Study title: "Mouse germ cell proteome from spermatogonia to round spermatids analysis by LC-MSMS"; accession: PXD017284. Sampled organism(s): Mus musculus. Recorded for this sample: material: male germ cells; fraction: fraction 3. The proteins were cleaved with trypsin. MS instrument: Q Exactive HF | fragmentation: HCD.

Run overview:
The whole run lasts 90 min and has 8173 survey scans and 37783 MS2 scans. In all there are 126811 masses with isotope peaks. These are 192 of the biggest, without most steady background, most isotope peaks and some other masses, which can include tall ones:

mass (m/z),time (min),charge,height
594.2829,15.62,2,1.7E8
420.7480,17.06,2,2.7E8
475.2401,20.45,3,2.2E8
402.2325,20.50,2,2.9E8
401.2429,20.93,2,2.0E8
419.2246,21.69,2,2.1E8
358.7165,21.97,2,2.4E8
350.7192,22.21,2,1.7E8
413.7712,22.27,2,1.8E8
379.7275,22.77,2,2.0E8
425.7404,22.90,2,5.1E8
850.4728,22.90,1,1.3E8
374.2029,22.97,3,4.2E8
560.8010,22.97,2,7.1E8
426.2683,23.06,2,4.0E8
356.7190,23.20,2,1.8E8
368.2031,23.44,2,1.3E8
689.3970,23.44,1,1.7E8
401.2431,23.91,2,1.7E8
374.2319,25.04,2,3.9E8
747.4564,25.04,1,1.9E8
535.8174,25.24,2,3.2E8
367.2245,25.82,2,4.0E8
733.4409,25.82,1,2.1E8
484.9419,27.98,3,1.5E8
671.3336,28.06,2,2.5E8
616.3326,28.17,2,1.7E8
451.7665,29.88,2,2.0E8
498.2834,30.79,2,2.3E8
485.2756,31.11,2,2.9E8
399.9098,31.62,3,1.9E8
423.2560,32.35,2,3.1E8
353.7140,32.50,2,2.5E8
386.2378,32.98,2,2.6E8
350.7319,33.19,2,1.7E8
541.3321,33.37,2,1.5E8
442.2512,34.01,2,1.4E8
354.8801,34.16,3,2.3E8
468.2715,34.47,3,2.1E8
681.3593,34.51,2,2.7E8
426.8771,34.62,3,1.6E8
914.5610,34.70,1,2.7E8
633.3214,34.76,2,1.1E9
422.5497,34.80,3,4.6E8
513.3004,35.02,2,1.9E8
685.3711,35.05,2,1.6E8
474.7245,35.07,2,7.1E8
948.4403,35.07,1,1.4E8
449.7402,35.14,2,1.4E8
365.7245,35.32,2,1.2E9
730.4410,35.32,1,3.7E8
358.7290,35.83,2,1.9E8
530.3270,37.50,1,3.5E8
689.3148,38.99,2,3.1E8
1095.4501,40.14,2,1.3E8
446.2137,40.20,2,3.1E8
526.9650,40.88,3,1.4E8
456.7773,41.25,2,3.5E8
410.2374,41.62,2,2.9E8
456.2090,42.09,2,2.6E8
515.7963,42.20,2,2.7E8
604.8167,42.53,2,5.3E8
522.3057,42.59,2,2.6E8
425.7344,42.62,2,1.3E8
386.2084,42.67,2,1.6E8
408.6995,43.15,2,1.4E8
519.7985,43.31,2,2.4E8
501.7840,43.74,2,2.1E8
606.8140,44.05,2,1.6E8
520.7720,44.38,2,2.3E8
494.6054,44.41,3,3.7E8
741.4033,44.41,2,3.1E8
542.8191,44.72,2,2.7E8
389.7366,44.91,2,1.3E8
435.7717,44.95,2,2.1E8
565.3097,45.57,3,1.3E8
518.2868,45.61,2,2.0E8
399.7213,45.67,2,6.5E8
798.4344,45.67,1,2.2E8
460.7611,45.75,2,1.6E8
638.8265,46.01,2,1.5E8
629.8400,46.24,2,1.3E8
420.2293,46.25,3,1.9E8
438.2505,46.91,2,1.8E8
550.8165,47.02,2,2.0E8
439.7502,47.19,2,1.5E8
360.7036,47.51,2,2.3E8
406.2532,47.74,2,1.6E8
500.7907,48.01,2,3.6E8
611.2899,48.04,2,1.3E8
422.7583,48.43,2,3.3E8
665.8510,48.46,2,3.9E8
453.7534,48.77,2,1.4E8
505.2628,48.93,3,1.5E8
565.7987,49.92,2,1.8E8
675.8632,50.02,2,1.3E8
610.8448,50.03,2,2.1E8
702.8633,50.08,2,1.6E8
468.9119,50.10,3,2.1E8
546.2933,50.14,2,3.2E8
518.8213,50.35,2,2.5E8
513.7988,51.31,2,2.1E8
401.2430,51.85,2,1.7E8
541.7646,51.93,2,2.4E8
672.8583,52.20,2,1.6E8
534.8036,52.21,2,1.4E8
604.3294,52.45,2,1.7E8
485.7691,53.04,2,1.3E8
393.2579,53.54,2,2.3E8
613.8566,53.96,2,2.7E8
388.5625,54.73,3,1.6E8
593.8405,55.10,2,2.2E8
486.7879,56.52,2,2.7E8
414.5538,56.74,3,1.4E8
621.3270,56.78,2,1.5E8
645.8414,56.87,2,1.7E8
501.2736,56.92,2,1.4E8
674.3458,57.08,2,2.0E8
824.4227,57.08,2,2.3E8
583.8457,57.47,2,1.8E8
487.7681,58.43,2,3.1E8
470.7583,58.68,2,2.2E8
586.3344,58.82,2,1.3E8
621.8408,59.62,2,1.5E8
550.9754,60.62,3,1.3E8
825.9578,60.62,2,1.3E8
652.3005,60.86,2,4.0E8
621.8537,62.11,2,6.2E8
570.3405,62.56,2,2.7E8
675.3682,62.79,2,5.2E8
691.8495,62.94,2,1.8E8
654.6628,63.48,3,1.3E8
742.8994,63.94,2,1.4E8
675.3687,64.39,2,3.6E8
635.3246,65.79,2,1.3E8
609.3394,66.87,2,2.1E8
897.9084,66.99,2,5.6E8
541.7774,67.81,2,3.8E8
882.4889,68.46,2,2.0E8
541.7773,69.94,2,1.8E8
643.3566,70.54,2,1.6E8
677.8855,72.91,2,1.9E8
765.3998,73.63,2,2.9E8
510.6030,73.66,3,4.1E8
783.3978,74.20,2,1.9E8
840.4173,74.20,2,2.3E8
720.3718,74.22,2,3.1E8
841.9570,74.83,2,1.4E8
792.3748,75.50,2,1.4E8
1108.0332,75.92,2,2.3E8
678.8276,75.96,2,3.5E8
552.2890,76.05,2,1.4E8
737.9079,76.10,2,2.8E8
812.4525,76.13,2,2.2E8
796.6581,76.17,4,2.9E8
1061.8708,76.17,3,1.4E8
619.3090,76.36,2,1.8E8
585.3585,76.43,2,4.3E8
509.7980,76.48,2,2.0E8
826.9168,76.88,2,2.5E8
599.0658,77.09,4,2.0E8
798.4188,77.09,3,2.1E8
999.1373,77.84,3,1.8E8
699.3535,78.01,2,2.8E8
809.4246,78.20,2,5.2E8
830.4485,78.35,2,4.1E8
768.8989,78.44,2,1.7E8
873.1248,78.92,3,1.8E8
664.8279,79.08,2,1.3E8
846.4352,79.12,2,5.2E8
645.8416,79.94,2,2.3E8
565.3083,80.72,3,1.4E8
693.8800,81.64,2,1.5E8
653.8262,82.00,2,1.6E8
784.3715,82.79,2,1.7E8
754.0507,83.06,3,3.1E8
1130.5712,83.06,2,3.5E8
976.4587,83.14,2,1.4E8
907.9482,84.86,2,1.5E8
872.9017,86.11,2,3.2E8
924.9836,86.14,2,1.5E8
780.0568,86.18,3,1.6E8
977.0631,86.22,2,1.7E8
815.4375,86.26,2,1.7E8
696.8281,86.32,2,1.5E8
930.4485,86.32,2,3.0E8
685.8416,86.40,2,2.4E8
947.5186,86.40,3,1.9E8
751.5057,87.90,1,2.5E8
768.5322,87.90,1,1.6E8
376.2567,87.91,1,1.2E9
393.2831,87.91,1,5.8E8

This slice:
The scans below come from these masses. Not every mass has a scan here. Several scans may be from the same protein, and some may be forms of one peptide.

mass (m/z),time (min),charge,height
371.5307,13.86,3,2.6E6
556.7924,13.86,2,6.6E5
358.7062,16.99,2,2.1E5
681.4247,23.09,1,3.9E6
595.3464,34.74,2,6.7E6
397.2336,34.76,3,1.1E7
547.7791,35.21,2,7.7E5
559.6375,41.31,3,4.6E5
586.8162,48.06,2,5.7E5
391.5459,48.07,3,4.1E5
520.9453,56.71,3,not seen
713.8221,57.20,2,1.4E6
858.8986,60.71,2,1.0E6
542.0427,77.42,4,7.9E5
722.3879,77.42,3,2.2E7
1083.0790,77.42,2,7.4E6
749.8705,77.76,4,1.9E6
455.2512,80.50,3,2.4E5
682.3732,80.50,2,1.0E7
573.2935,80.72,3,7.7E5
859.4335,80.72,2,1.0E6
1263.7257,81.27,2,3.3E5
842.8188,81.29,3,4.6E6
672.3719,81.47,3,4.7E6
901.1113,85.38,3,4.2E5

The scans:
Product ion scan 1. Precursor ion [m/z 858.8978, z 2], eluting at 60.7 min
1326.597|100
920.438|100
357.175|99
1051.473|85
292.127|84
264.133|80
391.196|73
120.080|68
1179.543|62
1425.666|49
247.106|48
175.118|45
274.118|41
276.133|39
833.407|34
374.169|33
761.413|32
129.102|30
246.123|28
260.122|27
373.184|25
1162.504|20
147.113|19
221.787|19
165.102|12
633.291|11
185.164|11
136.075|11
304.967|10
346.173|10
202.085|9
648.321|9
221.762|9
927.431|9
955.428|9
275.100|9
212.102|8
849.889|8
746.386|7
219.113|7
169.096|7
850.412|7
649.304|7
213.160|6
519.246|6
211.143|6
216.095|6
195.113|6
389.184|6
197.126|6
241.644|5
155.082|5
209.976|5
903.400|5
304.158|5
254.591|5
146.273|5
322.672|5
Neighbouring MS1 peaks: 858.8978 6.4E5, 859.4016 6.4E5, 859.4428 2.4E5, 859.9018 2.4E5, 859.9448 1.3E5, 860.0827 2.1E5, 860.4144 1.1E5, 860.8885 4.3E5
Ranking:
- QYVFQMSSLNSQER: 99%
Protein: DNA topoisomerase 2-binding protein 1 (Topbp1, Q6ZQF0)
Explained peaks: 175.118 [y1]; 304.158 [y2]; 519.246 [y4]; 633.291 [y5]; 746.386 [y6]; 833.407 [y7]; 920.438 [y8]; 1051.473 [y9]; 1179.543 [y10]; 1326.597 [y11]; 1425.666 [y12]; 292.127 [b2]; 391.196 [b3]; 903.400 [y8-NH3]; 1162.504 [y10-NH3]; 274.118 [b2-H2O]; 275.100 [b2-NH3]; 373.184 [b3-H2O]; 374.169 [b3-NH3]; 648.321 [b5-H2O]; 649.304 [b5-NH3]; 264.133 [a2]; 849.889 [prec-H2O 2+]; 216.095 [internal SQ]; 276.133 [internal FQ]; 120.080 [imm F]; 136.075 [imm Y]

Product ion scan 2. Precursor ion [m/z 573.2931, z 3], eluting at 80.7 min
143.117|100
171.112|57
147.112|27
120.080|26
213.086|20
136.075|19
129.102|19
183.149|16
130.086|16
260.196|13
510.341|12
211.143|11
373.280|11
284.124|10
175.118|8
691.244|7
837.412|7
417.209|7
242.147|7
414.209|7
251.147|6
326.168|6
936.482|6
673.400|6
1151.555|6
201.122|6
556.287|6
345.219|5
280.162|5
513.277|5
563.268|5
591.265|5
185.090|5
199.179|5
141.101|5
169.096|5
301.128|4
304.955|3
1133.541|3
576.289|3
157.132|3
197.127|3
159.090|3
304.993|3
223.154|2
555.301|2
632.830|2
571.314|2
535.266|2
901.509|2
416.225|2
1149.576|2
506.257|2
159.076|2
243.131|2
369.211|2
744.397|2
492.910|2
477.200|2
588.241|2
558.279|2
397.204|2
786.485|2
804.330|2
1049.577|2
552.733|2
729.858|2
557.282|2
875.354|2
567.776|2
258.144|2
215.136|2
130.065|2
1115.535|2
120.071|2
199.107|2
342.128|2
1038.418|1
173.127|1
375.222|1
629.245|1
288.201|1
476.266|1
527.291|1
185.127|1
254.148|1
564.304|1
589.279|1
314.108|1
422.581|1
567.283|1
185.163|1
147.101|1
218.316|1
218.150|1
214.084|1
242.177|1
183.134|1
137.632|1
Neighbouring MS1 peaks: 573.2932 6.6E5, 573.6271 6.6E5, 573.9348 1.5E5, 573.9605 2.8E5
Ranking:
- GLAPDLPEDLYHLIK, carrying an aluminium ion in place of three protons (+23.958 Da) at an undetermined site: 90%
Protein: Small ribosomal subunit protein uS15 (Rps13, P62301)
Explained peaks: 147.112 [y1]; 260.196 [y2]; 373.280 [y3]; 510.341 [y4]; 673.400 [y5]; 786.485 [y6]; 901.509 [y7]; 1151.555 [y9]; 576.289 [y9 2+]; 632.830 [y10 2+]; 171.112 [b2]; 242.147 [b3]; 129.102 [y1-H2O]; 130.086 [y1-NH3]; 1133.541 [y9-H2O]; 567.776 [y9-NH3 2+]; 143.117 [a2]; 567.283 [prec-H2O 3+]; 141.101 [internal AP-CO]; 157.132 [internal LA-CO]; 169.096 [internal AP]; 183.149 [internal LP-CO]; 185.090 [internal PD-CO]; 185.127 [internal LA]; 211.143 [internal LP]; 213.086 [internal PD]; 284.124 [internal APD]; 301.128 [internal YH]; 326.168 [internal PDL]; 397.204 [internal LAPD]; 414.209 [internal LYH]; 136.075 [imm Y]

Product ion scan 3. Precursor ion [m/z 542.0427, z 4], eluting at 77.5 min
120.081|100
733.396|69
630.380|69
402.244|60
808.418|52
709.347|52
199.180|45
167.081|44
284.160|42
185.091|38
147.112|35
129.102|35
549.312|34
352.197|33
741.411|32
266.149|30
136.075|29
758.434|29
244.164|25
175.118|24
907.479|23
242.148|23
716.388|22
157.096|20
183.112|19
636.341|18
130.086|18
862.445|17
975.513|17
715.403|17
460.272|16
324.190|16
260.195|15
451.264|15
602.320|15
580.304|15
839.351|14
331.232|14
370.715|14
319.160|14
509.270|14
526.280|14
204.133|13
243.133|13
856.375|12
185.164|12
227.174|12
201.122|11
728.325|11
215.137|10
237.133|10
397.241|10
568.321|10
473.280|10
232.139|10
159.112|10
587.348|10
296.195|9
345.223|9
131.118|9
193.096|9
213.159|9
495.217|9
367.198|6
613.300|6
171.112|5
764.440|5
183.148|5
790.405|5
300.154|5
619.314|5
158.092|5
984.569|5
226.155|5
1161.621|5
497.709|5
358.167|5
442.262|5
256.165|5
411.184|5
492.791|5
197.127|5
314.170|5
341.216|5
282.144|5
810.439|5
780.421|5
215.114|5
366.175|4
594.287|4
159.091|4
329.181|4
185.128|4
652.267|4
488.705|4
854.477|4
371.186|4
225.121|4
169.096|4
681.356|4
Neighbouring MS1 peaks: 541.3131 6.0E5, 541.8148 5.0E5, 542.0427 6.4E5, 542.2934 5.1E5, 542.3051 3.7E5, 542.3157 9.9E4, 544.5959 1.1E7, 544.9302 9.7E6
Ranking:
- TLHVEEVVPSVIEPSFGLGR: 99%
Protein: Glycine--tRNA ligase (Gars1, Q9CZD3)
Explained peaks: 175.118 [y1]; 232.139 [y2]; 345.223 [y3]; 402.244 [y4]; 549.312 [y5]; 636.341 [y6]; 733.396 [y7]; 367.198 [y7 2+]; 862.445 [y8]; 975.513 [y9]; 1161.621 [y11]; 215.137 [b2]; 352.197 [b3]; 451.264 [b4]; 580.304 [b5]; 709.347 [b6]; 808.418 [b7]; 907.479 [b8]; 158.092 [y1-NH3]; 215.114 [y2-NH3]; 619.314 [y6-NH3]; 197.127 [b2-H2O]; 790.405 [b7-H2O]; 681.356 [a6]; 780.421 [a7]; 266.149 [internal VPS-H2O]; 284.160 [internal VPS]; 296.195 [internal VVP]; 366.175 [internal HVE]; 397.241 [internal PSVI]; 495.217 [internal HVEE]; 526.280 [internal PSVIE]; 120.081 [imm F]

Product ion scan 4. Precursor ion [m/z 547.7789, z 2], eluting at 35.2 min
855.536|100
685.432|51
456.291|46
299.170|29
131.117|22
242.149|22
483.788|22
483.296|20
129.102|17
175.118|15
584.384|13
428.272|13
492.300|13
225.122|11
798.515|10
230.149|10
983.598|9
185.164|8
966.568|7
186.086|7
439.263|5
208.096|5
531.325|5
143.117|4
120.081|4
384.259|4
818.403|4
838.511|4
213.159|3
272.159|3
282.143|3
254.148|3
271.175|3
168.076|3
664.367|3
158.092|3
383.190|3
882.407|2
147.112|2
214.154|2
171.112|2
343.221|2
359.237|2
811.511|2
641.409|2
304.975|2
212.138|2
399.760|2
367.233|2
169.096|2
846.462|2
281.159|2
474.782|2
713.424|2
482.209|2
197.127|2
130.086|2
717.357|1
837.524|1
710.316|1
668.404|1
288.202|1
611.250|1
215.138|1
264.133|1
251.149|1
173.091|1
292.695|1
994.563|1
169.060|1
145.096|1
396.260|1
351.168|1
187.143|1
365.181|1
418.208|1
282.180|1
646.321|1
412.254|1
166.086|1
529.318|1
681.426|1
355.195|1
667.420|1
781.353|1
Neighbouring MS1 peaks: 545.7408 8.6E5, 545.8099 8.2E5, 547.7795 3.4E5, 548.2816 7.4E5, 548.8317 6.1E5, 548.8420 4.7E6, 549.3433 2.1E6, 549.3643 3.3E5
Ranking:
- VLTAVEMGM[+15.9949]K: 85%
- VLTAVEM[+15.9949]GMK: 5%
Protein: Serine/threonine-protein kinase RIO2 (Riok2, Q9CQS5)
Explained peaks for the first candidate: 147.112 [y1]; 351.168 [y3]; 482.209 [y4]; 611.250 [y5]; 710.316 [y6]; 781.353 [y7]; 882.407 [y8]; 213.159 [b2]; 129.102 [y1-H2O]; 130.086 [y1-NH3]; 230.149 [y2-CH4SO]; 418.208 [y4-CH4SO]; 646.321 [y6-CH4SO]; 717.357 [y7-CH4SO]; 818.403 [y8-CH4SO]; 367.233 [b4-H2O]; 185.164 [a2]

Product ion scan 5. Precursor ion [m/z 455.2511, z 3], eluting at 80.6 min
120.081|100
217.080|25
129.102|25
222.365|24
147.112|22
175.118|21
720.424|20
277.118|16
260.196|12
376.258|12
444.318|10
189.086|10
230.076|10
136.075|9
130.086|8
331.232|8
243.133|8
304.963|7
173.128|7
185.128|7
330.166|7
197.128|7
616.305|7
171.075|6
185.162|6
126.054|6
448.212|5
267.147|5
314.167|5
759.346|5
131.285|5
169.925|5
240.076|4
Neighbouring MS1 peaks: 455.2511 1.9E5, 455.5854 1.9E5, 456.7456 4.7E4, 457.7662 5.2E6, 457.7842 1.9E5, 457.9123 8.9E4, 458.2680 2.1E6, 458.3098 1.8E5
Ranking:
- SEISQVFEIALK: 99%
Protein: Double-stranded RNA-binding protein Staufen homolog 1 (Stau1, Q9Z108)
Explained peaks: 147.112 [y1]; 260.196 [y2]; 331.232 [y3]; 444.318 [y4]; 720.424 [y6]; 217.080 [b2]; 330.166 [b3]; 129.102 [y1-H2O]; 130.086 [y1-NH3]; 189.086 [a2]; 185.128 [internal IA]; 243.133 [internal EI]; 277.118 [internal FE]; 314.167 [internal EIA]; 120.081 [imm F]

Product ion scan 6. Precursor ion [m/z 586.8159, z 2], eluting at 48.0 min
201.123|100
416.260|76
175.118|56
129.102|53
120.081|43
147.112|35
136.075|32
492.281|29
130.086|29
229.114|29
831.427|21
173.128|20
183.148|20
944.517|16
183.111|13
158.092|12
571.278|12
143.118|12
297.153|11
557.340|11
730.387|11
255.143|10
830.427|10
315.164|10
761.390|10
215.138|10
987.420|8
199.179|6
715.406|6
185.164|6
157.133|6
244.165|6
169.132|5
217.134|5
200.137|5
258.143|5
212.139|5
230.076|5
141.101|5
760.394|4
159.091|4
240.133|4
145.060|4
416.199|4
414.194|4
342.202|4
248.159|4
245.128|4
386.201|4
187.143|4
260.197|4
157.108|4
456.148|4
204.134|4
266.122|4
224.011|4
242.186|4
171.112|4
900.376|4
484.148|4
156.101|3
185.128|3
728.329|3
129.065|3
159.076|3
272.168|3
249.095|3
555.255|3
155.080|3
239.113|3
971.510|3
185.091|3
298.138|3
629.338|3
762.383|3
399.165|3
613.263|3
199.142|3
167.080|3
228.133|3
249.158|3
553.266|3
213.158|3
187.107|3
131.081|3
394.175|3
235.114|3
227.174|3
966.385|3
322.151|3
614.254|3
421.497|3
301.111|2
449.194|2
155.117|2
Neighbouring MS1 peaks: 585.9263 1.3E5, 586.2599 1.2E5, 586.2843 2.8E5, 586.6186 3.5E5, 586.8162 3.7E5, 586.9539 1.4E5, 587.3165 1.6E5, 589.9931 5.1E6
Ranking:
- DILTTHPFTK: 99%
Protein: Unconventional myosin-VIIa (Myo7a, P97479)
Explained peaks: 147.112 [y1]; 248.159 [y2]; 492.281 [y4]; 629.338 [y5]; 730.387 [y6]; 831.427 [y7]; 944.517 [y8]; 229.114 [b2]; 342.202 [b3]; 129.102 [y1-H2O]; 130.086 [y1-NH3]; 760.394 [b7-H2O]; 201.123 [a2]; 120.081 [imm F]

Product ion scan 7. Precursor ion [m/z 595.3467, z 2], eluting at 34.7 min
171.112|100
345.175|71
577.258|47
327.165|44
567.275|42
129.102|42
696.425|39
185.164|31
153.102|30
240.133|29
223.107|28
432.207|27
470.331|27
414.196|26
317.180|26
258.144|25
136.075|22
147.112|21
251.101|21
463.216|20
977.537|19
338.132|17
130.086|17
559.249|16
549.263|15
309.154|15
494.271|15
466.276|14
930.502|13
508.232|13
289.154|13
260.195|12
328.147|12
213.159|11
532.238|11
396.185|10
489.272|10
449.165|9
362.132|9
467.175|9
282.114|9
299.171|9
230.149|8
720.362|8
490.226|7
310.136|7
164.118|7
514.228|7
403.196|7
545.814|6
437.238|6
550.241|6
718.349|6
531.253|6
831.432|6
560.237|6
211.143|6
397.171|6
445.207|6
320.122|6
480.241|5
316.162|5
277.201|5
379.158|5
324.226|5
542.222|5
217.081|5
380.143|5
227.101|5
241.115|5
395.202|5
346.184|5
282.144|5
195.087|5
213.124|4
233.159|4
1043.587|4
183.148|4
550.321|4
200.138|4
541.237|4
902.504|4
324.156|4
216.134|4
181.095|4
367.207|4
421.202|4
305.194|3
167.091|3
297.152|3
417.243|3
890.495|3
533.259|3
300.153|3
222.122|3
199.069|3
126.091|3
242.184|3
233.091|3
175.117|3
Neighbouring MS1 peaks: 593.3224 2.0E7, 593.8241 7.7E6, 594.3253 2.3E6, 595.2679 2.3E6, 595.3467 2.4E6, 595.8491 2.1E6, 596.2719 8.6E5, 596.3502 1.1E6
Ranking:
- VLSGHPEPLLK: 99%
Protein: DNA topoisomerase 2-binding protein 1 (Topbp1, Q6ZQF0)
Explained peaks: 147.112 [y1]; 260.195 [y2]; 470.331 [y4]; 696.425 [y6]; 417.243 [y7 2+]; 977.537 [y9]; 489.272 [y9 2+]; 545.814 [y10 2+]; 213.159 [b2]; 494.271 [b5]; 720.362 [b7]; 930.502 [b9]; 1043.587 [b10]; 129.102 [y1-H2O]; 130.086 [y1-NH3]; 242.184 [y2-H2O]; 185.164 [a2]; 466.276 [a5]; 902.504 [a9]

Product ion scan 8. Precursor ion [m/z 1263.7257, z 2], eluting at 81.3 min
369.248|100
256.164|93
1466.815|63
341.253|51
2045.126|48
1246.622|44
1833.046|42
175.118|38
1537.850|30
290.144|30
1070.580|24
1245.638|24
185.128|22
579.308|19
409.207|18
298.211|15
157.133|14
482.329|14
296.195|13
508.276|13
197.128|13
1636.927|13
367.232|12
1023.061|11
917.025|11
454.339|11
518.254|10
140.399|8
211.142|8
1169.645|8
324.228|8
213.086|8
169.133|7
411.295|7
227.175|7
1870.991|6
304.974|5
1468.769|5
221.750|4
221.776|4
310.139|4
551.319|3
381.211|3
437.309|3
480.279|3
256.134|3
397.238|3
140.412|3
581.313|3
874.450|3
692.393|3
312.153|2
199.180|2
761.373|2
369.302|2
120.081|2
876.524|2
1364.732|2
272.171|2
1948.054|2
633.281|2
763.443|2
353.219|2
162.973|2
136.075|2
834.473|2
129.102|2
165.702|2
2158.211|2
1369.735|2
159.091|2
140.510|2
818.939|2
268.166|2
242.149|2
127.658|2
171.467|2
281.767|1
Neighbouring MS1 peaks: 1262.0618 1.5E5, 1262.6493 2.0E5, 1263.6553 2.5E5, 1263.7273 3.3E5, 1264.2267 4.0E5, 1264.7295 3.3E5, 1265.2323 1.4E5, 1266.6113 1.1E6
Ranking:
- LAAIIPDPVVAPSIVPVLKDEVDR: 99%
Protein: Cleavage stimulation factor subunit 3 (Cstf3, Q99LI7)
Explained peaks: 175.118 [y1]; 290.144 [y2]; 518.254 [y4]; 633.281 [y5]; 761.373 [y6]; 874.450 [y7]; 1070.580 [y9]; 1169.645 [y10]; 1466.815 [y13]; 1537.850 [y14]; 1636.927 [y15]; 1833.046 [y17]; 917.025 [y17 2+]; 1948.054 [y18]; 2045.126 [y19]; 1023.061 [y19 2+]; 2158.211 [y20]; 185.128 [b2]; 256.164 [b3]; 369.248 [b4]; 482.329 [b5]; 157.133 [a2]; 341.253 [a4]; 454.339 [a5]; 169.133 [internal PV-CO]; 197.128 [internal PV]; 199.180 [internal II-CO]; 211.142 [internal IP]; 213.086 [internal PD]; 227.175 [internal II]; 268.166 [internal VAP]; 296.195 [internal PVV]; 298.211 [internal AII]; 310.139 [internal PDP]; 312.153 [internal DPV]; 324.228 [internal IIP]; 367.232 [internal PVVA]; 409.207 [internal PDPV]; 508.276 [internal PDPVV]; 551.319 [internal PVVAPS]; 579.308 [internal PDPVVA]

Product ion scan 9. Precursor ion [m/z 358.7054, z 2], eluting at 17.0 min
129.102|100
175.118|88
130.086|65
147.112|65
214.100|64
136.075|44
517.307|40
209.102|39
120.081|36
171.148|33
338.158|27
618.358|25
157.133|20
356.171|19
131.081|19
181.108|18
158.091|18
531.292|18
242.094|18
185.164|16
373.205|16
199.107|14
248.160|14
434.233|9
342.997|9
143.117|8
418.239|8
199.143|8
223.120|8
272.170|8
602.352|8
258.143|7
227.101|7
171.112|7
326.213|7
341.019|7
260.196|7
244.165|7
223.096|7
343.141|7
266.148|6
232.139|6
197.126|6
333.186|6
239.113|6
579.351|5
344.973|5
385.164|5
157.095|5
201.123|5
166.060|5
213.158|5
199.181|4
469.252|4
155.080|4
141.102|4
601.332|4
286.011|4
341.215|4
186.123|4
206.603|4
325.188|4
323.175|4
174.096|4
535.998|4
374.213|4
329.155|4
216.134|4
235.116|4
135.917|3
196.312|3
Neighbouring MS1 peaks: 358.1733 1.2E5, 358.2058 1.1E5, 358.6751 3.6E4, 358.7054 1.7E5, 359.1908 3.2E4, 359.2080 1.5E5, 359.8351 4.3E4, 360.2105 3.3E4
Ranking: no peptide assigned

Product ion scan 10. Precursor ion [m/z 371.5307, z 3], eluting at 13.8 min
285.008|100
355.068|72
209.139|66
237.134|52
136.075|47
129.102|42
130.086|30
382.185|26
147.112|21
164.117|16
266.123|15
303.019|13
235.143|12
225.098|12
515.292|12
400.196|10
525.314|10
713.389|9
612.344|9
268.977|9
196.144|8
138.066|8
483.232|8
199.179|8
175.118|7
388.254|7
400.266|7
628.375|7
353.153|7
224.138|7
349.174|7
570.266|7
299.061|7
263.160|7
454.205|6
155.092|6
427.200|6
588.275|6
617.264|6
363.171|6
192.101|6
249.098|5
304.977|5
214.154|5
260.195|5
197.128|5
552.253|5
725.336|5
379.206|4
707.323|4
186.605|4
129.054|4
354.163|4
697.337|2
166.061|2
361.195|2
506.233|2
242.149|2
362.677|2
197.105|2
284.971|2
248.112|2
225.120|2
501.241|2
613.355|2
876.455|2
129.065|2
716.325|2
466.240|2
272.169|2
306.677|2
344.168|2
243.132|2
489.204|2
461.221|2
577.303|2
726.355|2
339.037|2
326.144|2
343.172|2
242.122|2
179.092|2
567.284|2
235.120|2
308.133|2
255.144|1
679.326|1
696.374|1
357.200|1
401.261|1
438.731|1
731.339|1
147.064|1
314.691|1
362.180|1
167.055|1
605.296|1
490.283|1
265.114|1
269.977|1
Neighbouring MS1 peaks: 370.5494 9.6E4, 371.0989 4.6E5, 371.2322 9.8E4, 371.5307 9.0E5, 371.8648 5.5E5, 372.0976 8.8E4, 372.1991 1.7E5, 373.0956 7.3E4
Ranking:
- HVYTSHQLK: 99%
Protein: Nanos homolog 2 (Nanos2, P60322)
Explained peaks: 147.112 [y1]; 260.195 [y2]; 388.254 [y3]; 525.314 [y4]; 263.160 [y4 2+]; 612.344 [y5]; 306.677 [y5 2+]; 713.389 [y6]; 357.200 [y6 2+]; 876.455 [y7]; 438.731 [y7 2+]; 237.134 [b2]; 400.196 [b3]; 501.241 [b4]; 588.275 [b5]; 725.336 [b6]; 363.171 [b6 2+]; 427.200 [b7 2+]; 129.102 [y1-H2O]; 130.086 [y1-NH3]; 382.185 [b3-H2O]; 483.232 [b4-H2O]; 242.122 [b4-H2O 2+]; 570.266 [b5-H2O]; 707.323 [b6-H2O]; 354.163 [b6-H2O 2+]; 209.139 [a2]; 697.337 [a6]; 197.105 [internal SH-CO]; 214.154 [internal QL-CO]; 225.098 [internal SH]; 242.149 [internal QL]; 266.123 [internal HQ]; 308.133 [internal TSH-H2O]; 326.144 [internal TSH]; 353.153 [internal SHQ]; 379.206 [internal HQL]; 454.205 [internal TSHQ]; 466.240 [internal SHQL]; 489.204 [internal YTSH]; 136.075 [imm Y]

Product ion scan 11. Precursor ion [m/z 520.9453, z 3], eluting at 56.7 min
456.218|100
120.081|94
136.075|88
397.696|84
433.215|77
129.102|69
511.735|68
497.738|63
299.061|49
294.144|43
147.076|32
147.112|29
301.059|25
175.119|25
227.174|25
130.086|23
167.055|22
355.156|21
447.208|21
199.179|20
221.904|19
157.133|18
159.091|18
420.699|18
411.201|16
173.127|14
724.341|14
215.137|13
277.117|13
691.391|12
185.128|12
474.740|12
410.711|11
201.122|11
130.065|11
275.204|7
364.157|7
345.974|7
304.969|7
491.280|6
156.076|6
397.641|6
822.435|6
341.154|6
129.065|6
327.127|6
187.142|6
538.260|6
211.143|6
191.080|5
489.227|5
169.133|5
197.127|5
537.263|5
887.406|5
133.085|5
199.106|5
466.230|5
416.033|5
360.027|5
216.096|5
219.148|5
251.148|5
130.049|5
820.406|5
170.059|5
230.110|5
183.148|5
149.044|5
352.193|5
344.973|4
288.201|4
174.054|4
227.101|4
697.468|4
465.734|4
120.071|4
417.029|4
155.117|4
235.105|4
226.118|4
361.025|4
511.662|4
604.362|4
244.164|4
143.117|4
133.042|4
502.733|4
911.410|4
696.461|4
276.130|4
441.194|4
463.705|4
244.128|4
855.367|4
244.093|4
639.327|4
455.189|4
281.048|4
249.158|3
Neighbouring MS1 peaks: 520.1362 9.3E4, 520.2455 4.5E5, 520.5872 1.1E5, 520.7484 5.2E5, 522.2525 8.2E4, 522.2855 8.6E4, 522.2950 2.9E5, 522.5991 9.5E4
Ranking:
- IPEGASLAMSLTDKK: 90%
Protein: Plexin-D1 (Plxnd1, Q3UH93)
Explained peaks: 147.112 [y1]; 275.204 [y2]; 491.280 [y4]; 604.362 [y5]; 691.391 [y6]; 822.435 [y7]; 211.143 [b2]; 129.102 [y1-H2O]; 130.086 [y1-NH3]; 537.263 [b6-H2O]; 183.148 [a2]

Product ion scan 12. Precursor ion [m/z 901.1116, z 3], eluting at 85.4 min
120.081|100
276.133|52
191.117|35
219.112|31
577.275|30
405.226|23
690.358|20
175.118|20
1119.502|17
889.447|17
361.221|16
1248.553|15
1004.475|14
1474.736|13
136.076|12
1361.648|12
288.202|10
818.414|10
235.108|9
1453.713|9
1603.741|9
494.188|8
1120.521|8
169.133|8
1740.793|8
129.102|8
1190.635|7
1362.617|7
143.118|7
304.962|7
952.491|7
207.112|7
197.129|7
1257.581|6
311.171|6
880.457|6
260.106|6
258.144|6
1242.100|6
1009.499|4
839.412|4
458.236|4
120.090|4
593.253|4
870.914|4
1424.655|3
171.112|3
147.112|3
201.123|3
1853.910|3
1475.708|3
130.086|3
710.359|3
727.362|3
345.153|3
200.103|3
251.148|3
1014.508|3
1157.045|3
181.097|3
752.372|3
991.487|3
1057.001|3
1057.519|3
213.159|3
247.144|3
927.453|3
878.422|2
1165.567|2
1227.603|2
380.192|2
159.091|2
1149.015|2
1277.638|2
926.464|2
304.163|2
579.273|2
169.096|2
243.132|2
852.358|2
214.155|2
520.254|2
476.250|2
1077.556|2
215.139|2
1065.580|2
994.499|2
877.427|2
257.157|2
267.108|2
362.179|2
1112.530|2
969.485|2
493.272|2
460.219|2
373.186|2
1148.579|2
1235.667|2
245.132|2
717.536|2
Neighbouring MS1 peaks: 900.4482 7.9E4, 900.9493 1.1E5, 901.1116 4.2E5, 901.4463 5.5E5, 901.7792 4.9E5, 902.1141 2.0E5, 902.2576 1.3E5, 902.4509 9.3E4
Ranking:
- FAGLSLMQLHELLEDDAQLGDMVR: 99%
Protein: Vacuolar protein sorting-associated protein 37B (Vps37b, Q8R0J7)
Explained peaks: 175.118 [y1]; 405.226 [y3]; 520.254 [y4]; 577.275 [y5]; 690.358 [y6]; 818.414 [y7]; 889.447 [y8]; 1004.475 [y9]; 1119.502 [y10]; 1248.553 [y11]; 1361.648 [y12]; 1474.736 [y13]; 1603.741 [y14]; 1740.793 [y15]; 870.914 [y15 2+]; 1853.910 [y16]; 927.453 [y16 2+]; 991.487 [y17 2+]; 1057.001 [y18 2+]; 1157.045 [y20 2+]; 1242.100 [y22 2+]; 1277.638 [y23 2+]; 219.112 [b2]; 276.133 [b3]; 476.250 [b5]; 1227.603 [b11]; 257.157 [y2-NH3]; 458.236 [b5-H2O]; 191.117 [a2]; 143.118 [internal GL-CO]; 171.112 [internal GL]; 200.103 [internal AQ]; 201.123 [internal LS]; 215.139 [internal EL-CO]; 243.132 [internal EL]; 245.132 [internal LM]; 251.148 [internal LH]; 258.144 [internal GLS]; 260.106 [internal MQ]; 267.108 [internal HE]; 362.179 [internal LHE-H2O]; 373.186 [internal LMQ]; 380.192 [internal LHE]; 460.219 [internal SLMQ]; 493.272 [internal LHEL]; 120.081 [imm F]

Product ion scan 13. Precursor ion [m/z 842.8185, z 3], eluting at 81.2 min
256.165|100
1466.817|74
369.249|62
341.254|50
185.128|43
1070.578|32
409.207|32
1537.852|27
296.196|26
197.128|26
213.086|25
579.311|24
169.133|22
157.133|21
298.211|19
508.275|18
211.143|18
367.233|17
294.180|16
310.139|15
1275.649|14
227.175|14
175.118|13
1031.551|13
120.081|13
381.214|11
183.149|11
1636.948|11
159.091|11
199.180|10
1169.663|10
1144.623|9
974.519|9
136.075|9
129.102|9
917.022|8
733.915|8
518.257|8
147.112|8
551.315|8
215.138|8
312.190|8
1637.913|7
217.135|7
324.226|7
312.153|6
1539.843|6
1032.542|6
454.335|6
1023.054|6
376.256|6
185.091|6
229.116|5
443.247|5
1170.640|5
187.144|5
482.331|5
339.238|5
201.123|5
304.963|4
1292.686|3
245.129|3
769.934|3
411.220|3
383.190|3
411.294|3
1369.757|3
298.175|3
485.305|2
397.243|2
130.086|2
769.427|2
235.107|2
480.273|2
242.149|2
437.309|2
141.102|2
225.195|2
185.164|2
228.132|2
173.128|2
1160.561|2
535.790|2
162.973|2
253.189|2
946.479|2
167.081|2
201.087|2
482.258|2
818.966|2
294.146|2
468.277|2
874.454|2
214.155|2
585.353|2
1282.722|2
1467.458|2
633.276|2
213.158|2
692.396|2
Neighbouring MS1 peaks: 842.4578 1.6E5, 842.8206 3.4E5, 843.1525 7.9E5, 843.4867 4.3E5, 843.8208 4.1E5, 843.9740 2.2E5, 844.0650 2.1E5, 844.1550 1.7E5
The same neutral mass as scan 8, in a different charge state and at about the same time. Recurring here: that scan's y7, y9, y10, y13, y14, y15, y17 2+ and y19 2+.
Ranking:
- LAAIIPDPVVAPSIVPVLKDEVDR: 99%
Protein: Cleavage stimulation factor subunit 3 (Cstf3, Q99LI7)
Explained peaks: 175.118 [y1]; 518.257 [y4]; 633.276 [y5]; 874.454 [y7]; 1070.578 [y9]; 535.790 [y9 2+]; 1169.663 [y10]; 1282.722 [y11]; 1369.757 [y12]; 1466.817 [y13]; 733.915 [y13 2+]; 1537.852 [y14]; 769.427 [y14 2+]; 1636.948 [y15]; 818.966 [y15 2+]; 917.022 [y17 2+]; 974.519 [y18 2+]; 1023.054 [y19 2+]; 185.128 [b2]; 256.165 [b3]; 369.249 [b4]; 482.331 [b5]; 157.133 [a2]; 341.254 [a4]; 454.335 [a5]; 167.081 [internal PS-H2O]; 169.133 [internal PV-CO]; 173.128 [internal SI-CO]; 183.149 [internal IP-CO]; 185.091 [internal PS]; 185.164 [internal IV-CO]; 197.128 [internal PV]; 199.180 [internal II-CO]; 201.123 [internal SI]; 211.143 [internal IP]; 213.086 [internal PD]; 213.158 [internal IV]; 227.175 [internal II]; 229.116 [internal EV]; 296.196 [internal PVV]; 298.175 [internal PSI]; 298.211 [internal AII]; 310.139 [internal PDP]; 312.153 [internal DPV]; 324.226 [internal IIP]; 367.233 [internal PVVA]; 397.243 [internal PSIV]; 409.207 [internal PDPV]; 411.220 [internal DPVV]; 508.275 [internal PDPVV]; 551.315 [internal PVVAPS]; 579.311 [internal PDPVVA]; 769.934 [y14 2+ 13C]

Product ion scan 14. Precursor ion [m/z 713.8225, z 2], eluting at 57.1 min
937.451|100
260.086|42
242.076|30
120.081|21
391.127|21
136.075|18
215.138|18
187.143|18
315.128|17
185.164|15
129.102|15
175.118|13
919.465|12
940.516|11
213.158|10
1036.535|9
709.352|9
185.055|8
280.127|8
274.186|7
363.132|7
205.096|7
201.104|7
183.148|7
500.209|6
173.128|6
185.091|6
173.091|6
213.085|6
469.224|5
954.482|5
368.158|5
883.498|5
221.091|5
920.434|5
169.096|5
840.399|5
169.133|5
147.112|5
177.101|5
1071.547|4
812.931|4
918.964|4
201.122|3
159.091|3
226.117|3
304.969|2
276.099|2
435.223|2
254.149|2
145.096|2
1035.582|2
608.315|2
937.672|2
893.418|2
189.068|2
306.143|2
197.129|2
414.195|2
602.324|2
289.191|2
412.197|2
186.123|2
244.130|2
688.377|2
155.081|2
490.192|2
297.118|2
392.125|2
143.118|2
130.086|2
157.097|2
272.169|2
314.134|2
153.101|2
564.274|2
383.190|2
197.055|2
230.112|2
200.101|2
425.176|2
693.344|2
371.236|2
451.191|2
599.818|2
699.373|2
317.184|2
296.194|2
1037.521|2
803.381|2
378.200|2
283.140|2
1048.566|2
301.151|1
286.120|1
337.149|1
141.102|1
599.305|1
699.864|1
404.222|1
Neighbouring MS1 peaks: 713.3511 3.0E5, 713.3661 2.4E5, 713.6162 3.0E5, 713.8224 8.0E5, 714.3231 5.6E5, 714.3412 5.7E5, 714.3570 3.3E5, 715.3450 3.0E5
Ranking:
- DSGMVPMTGFTQR: 99%
Protein: Muskelin (Mkln1, O89050)
Explained peaks: 175.118 [y1]; 404.222 [y3]; 608.315 [y5]; 709.352 [y6]; 840.399 [y7]; 937.451 [y8]; 469.224 [y8 2+]; 1036.535 [y9]; 260.086 [b3]; 391.127 [b4]; 490.192 [b5]; 412.197 [y7-NH3 2+]; 920.434 [y8-NH3]; 185.055 [b2-H2O]; 242.076 [b3-H2O]; 363.132 [a4]; 169.133 [internal VP-CO]; 177.101 [internal GF-CO]; 189.068 [internal GM]; 197.129 [internal VP]; 205.096 [internal GF]; 230.112 [internal TQ]; 276.099 [internal SGM]; 306.143 [internal TGF]; 120.081 [imm F]

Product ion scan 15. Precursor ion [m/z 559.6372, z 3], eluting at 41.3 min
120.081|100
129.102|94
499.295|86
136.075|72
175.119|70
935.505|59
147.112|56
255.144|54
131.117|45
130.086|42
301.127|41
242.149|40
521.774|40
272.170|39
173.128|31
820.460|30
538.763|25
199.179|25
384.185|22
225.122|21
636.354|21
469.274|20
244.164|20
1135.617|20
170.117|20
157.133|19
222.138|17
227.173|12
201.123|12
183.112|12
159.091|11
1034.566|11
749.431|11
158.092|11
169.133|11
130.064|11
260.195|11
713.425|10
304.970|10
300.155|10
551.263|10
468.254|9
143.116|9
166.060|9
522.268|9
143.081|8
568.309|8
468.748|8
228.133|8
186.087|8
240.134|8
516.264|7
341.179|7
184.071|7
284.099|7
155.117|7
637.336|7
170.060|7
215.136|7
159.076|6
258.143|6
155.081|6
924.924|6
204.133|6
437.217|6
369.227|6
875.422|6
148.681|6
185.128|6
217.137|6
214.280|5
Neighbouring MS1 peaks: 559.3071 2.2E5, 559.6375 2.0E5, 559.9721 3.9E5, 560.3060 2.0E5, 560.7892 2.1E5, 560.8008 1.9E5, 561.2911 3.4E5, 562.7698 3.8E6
Ranking:
- LQGSGVTVN[+0.9840]ALHPGVAR: 99%
Protein: Retinol dehydrogenase 13 (Rdh13, Q8CEE7)
Explained peaks: 175.119 [y1]; 499.295 [y5]; 636.354 [y6]; 749.431 [y7]; 935.505 [y9]; 468.254 [y9 2+]; 1034.566 [y10]; 1135.617 [y11]; 568.309 [y11 2+]; 242.149 [b2]; 158.092 [y1-NH3]; 225.122 [b2-NH3]; 228.133 [internal GVA]; 240.134 [internal GVT-H2O]; 258.143 [internal GVT]; 300.155 [internal N[+0.9840]AL]

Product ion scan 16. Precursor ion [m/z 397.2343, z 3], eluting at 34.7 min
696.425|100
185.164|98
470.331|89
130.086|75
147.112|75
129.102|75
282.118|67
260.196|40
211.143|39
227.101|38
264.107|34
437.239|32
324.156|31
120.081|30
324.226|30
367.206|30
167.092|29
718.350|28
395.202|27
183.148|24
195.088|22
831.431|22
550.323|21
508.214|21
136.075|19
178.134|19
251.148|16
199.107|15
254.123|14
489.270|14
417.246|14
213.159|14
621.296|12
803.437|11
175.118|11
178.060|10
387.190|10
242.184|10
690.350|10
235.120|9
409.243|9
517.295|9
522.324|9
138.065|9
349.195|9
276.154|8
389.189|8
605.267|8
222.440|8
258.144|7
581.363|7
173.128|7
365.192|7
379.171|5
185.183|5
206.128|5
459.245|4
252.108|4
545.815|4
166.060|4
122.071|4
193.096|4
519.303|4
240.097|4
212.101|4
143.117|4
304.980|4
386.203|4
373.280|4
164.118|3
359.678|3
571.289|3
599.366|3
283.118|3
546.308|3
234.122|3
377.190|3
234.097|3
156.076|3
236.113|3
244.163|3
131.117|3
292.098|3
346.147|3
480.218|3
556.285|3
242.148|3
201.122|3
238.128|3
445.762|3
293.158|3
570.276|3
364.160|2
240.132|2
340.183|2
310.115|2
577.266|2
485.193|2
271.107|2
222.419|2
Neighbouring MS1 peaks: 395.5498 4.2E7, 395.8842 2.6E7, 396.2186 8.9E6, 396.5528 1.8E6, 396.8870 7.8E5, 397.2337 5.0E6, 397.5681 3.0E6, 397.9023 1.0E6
Same neutral mass as scan 7, at another charge and at about the same time. Recurring here: scan 7's b2, y1, y2, y4, y6, y7 2+, y9 2+ and y10 2+.
Ranking:
- VLSGHPEPLLK: 99%
Protein: DNA topoisomerase 2-binding protein 1 (Topbp1, Q6ZQF0)
Explained peaks: 147.112 [y1]; 260.196 [y2]; 373.280 [y3]; 470.331 [y4]; 696.425 [y6]; 417.246 [y7 2+]; 489.270 [y9 2+]; 545.815 [y10 2+]; 213.159 [b2]; 129.102 [y1-H2O]; 130.086 [y1-NH3]; 242.184 [y2-H2O]; 581.363 [y5-H2O]; 437.239 [y8-NH3 2+]; 185.164 [a2]; 240.132 [internal LSG-H2O]; 258.144 [internal LSG]; 264.107 [internal SGH-H2O]; 282.118 [internal SGH]; 324.156 [internal PEP]; 324.226 [internal PLL]; 340.183 [internal EPL]; 346.147 [internal HPE-H2O]; 364.160 [internal HPE]; 379.171 [internal SGHP]; 395.202 [internal LSGH]; 550.323 [internal PEPLL]

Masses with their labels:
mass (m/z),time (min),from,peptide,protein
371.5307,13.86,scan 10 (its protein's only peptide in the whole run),HVYTSHQLK,Nanos2 (rests on one peptide)
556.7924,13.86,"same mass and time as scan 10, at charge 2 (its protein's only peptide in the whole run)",HVYTSHQLK,Nanos2 (rests on one peptide)
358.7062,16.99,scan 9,no label,-
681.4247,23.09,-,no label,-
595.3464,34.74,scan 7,VLSGHPEPLLK,Topbp1
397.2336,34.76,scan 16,VLSGHPEPLLK,Topbp1
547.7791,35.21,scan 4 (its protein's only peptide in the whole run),VLTAVEMGM[+15.9949]K (site uncertain),Riok2 (rests on one peptide)
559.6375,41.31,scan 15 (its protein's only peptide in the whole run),LQGSGVTVN[+0.9840]ALHPGVAR,Rdh13 (rests on one peptide)
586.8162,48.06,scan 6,DILTTHPFTK,Myo7a
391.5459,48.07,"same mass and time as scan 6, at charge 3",DILTTHPFTK,Myo7a
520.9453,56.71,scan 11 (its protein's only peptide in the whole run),IPEGASLAMSLTDKK,Plxnd1 (rests on one peptide)
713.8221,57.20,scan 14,DSGMVPMTGFTQR,Mkln1
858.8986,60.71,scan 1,QYVFQMSSLNSQER,Topbp1
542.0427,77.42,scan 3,TLHVEEVVPSVIEPSFGLGR,Gars1
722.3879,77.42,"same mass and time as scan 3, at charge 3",TLHVEEVVPSVIEPSFGLGR,Gars1
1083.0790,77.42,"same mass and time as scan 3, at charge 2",TLHVEEVVPSVIEPSFGLGR,Gars1
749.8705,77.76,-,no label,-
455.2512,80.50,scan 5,SEISQVFEIALK,Stau1
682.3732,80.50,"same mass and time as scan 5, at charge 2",SEISQVFEIALK,Stau1
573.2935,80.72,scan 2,GLAPDLPEDLYHLIK with an aluminium ion in place of three protons (+23.958 Da) (unlocalised),Rps13
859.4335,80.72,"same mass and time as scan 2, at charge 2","GLAPDLPEDLYHLIK plus an aluminium ion in place of three protons (+23.958 Da), site not determined",Rps13
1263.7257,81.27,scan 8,LAAIIPDPVVAPSIVPVLKDEVDR,Cstf3
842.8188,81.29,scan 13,LAAIIPDPVVAPSIVPVLKDEVDR,Cstf3
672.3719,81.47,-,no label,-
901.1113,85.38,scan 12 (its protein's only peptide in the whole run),FAGLSLMQLHELLEDDAQLGDMVR,Vps37b (rests on one peptide)

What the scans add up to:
- Scans 1, 7 and 16: 2 peptides of DNA topoisomerase 2-binding protein 1 (Topbp1, Q6ZQF0). These scans cover residues 1263-1276 and 1418-1428 of its 1515 residues.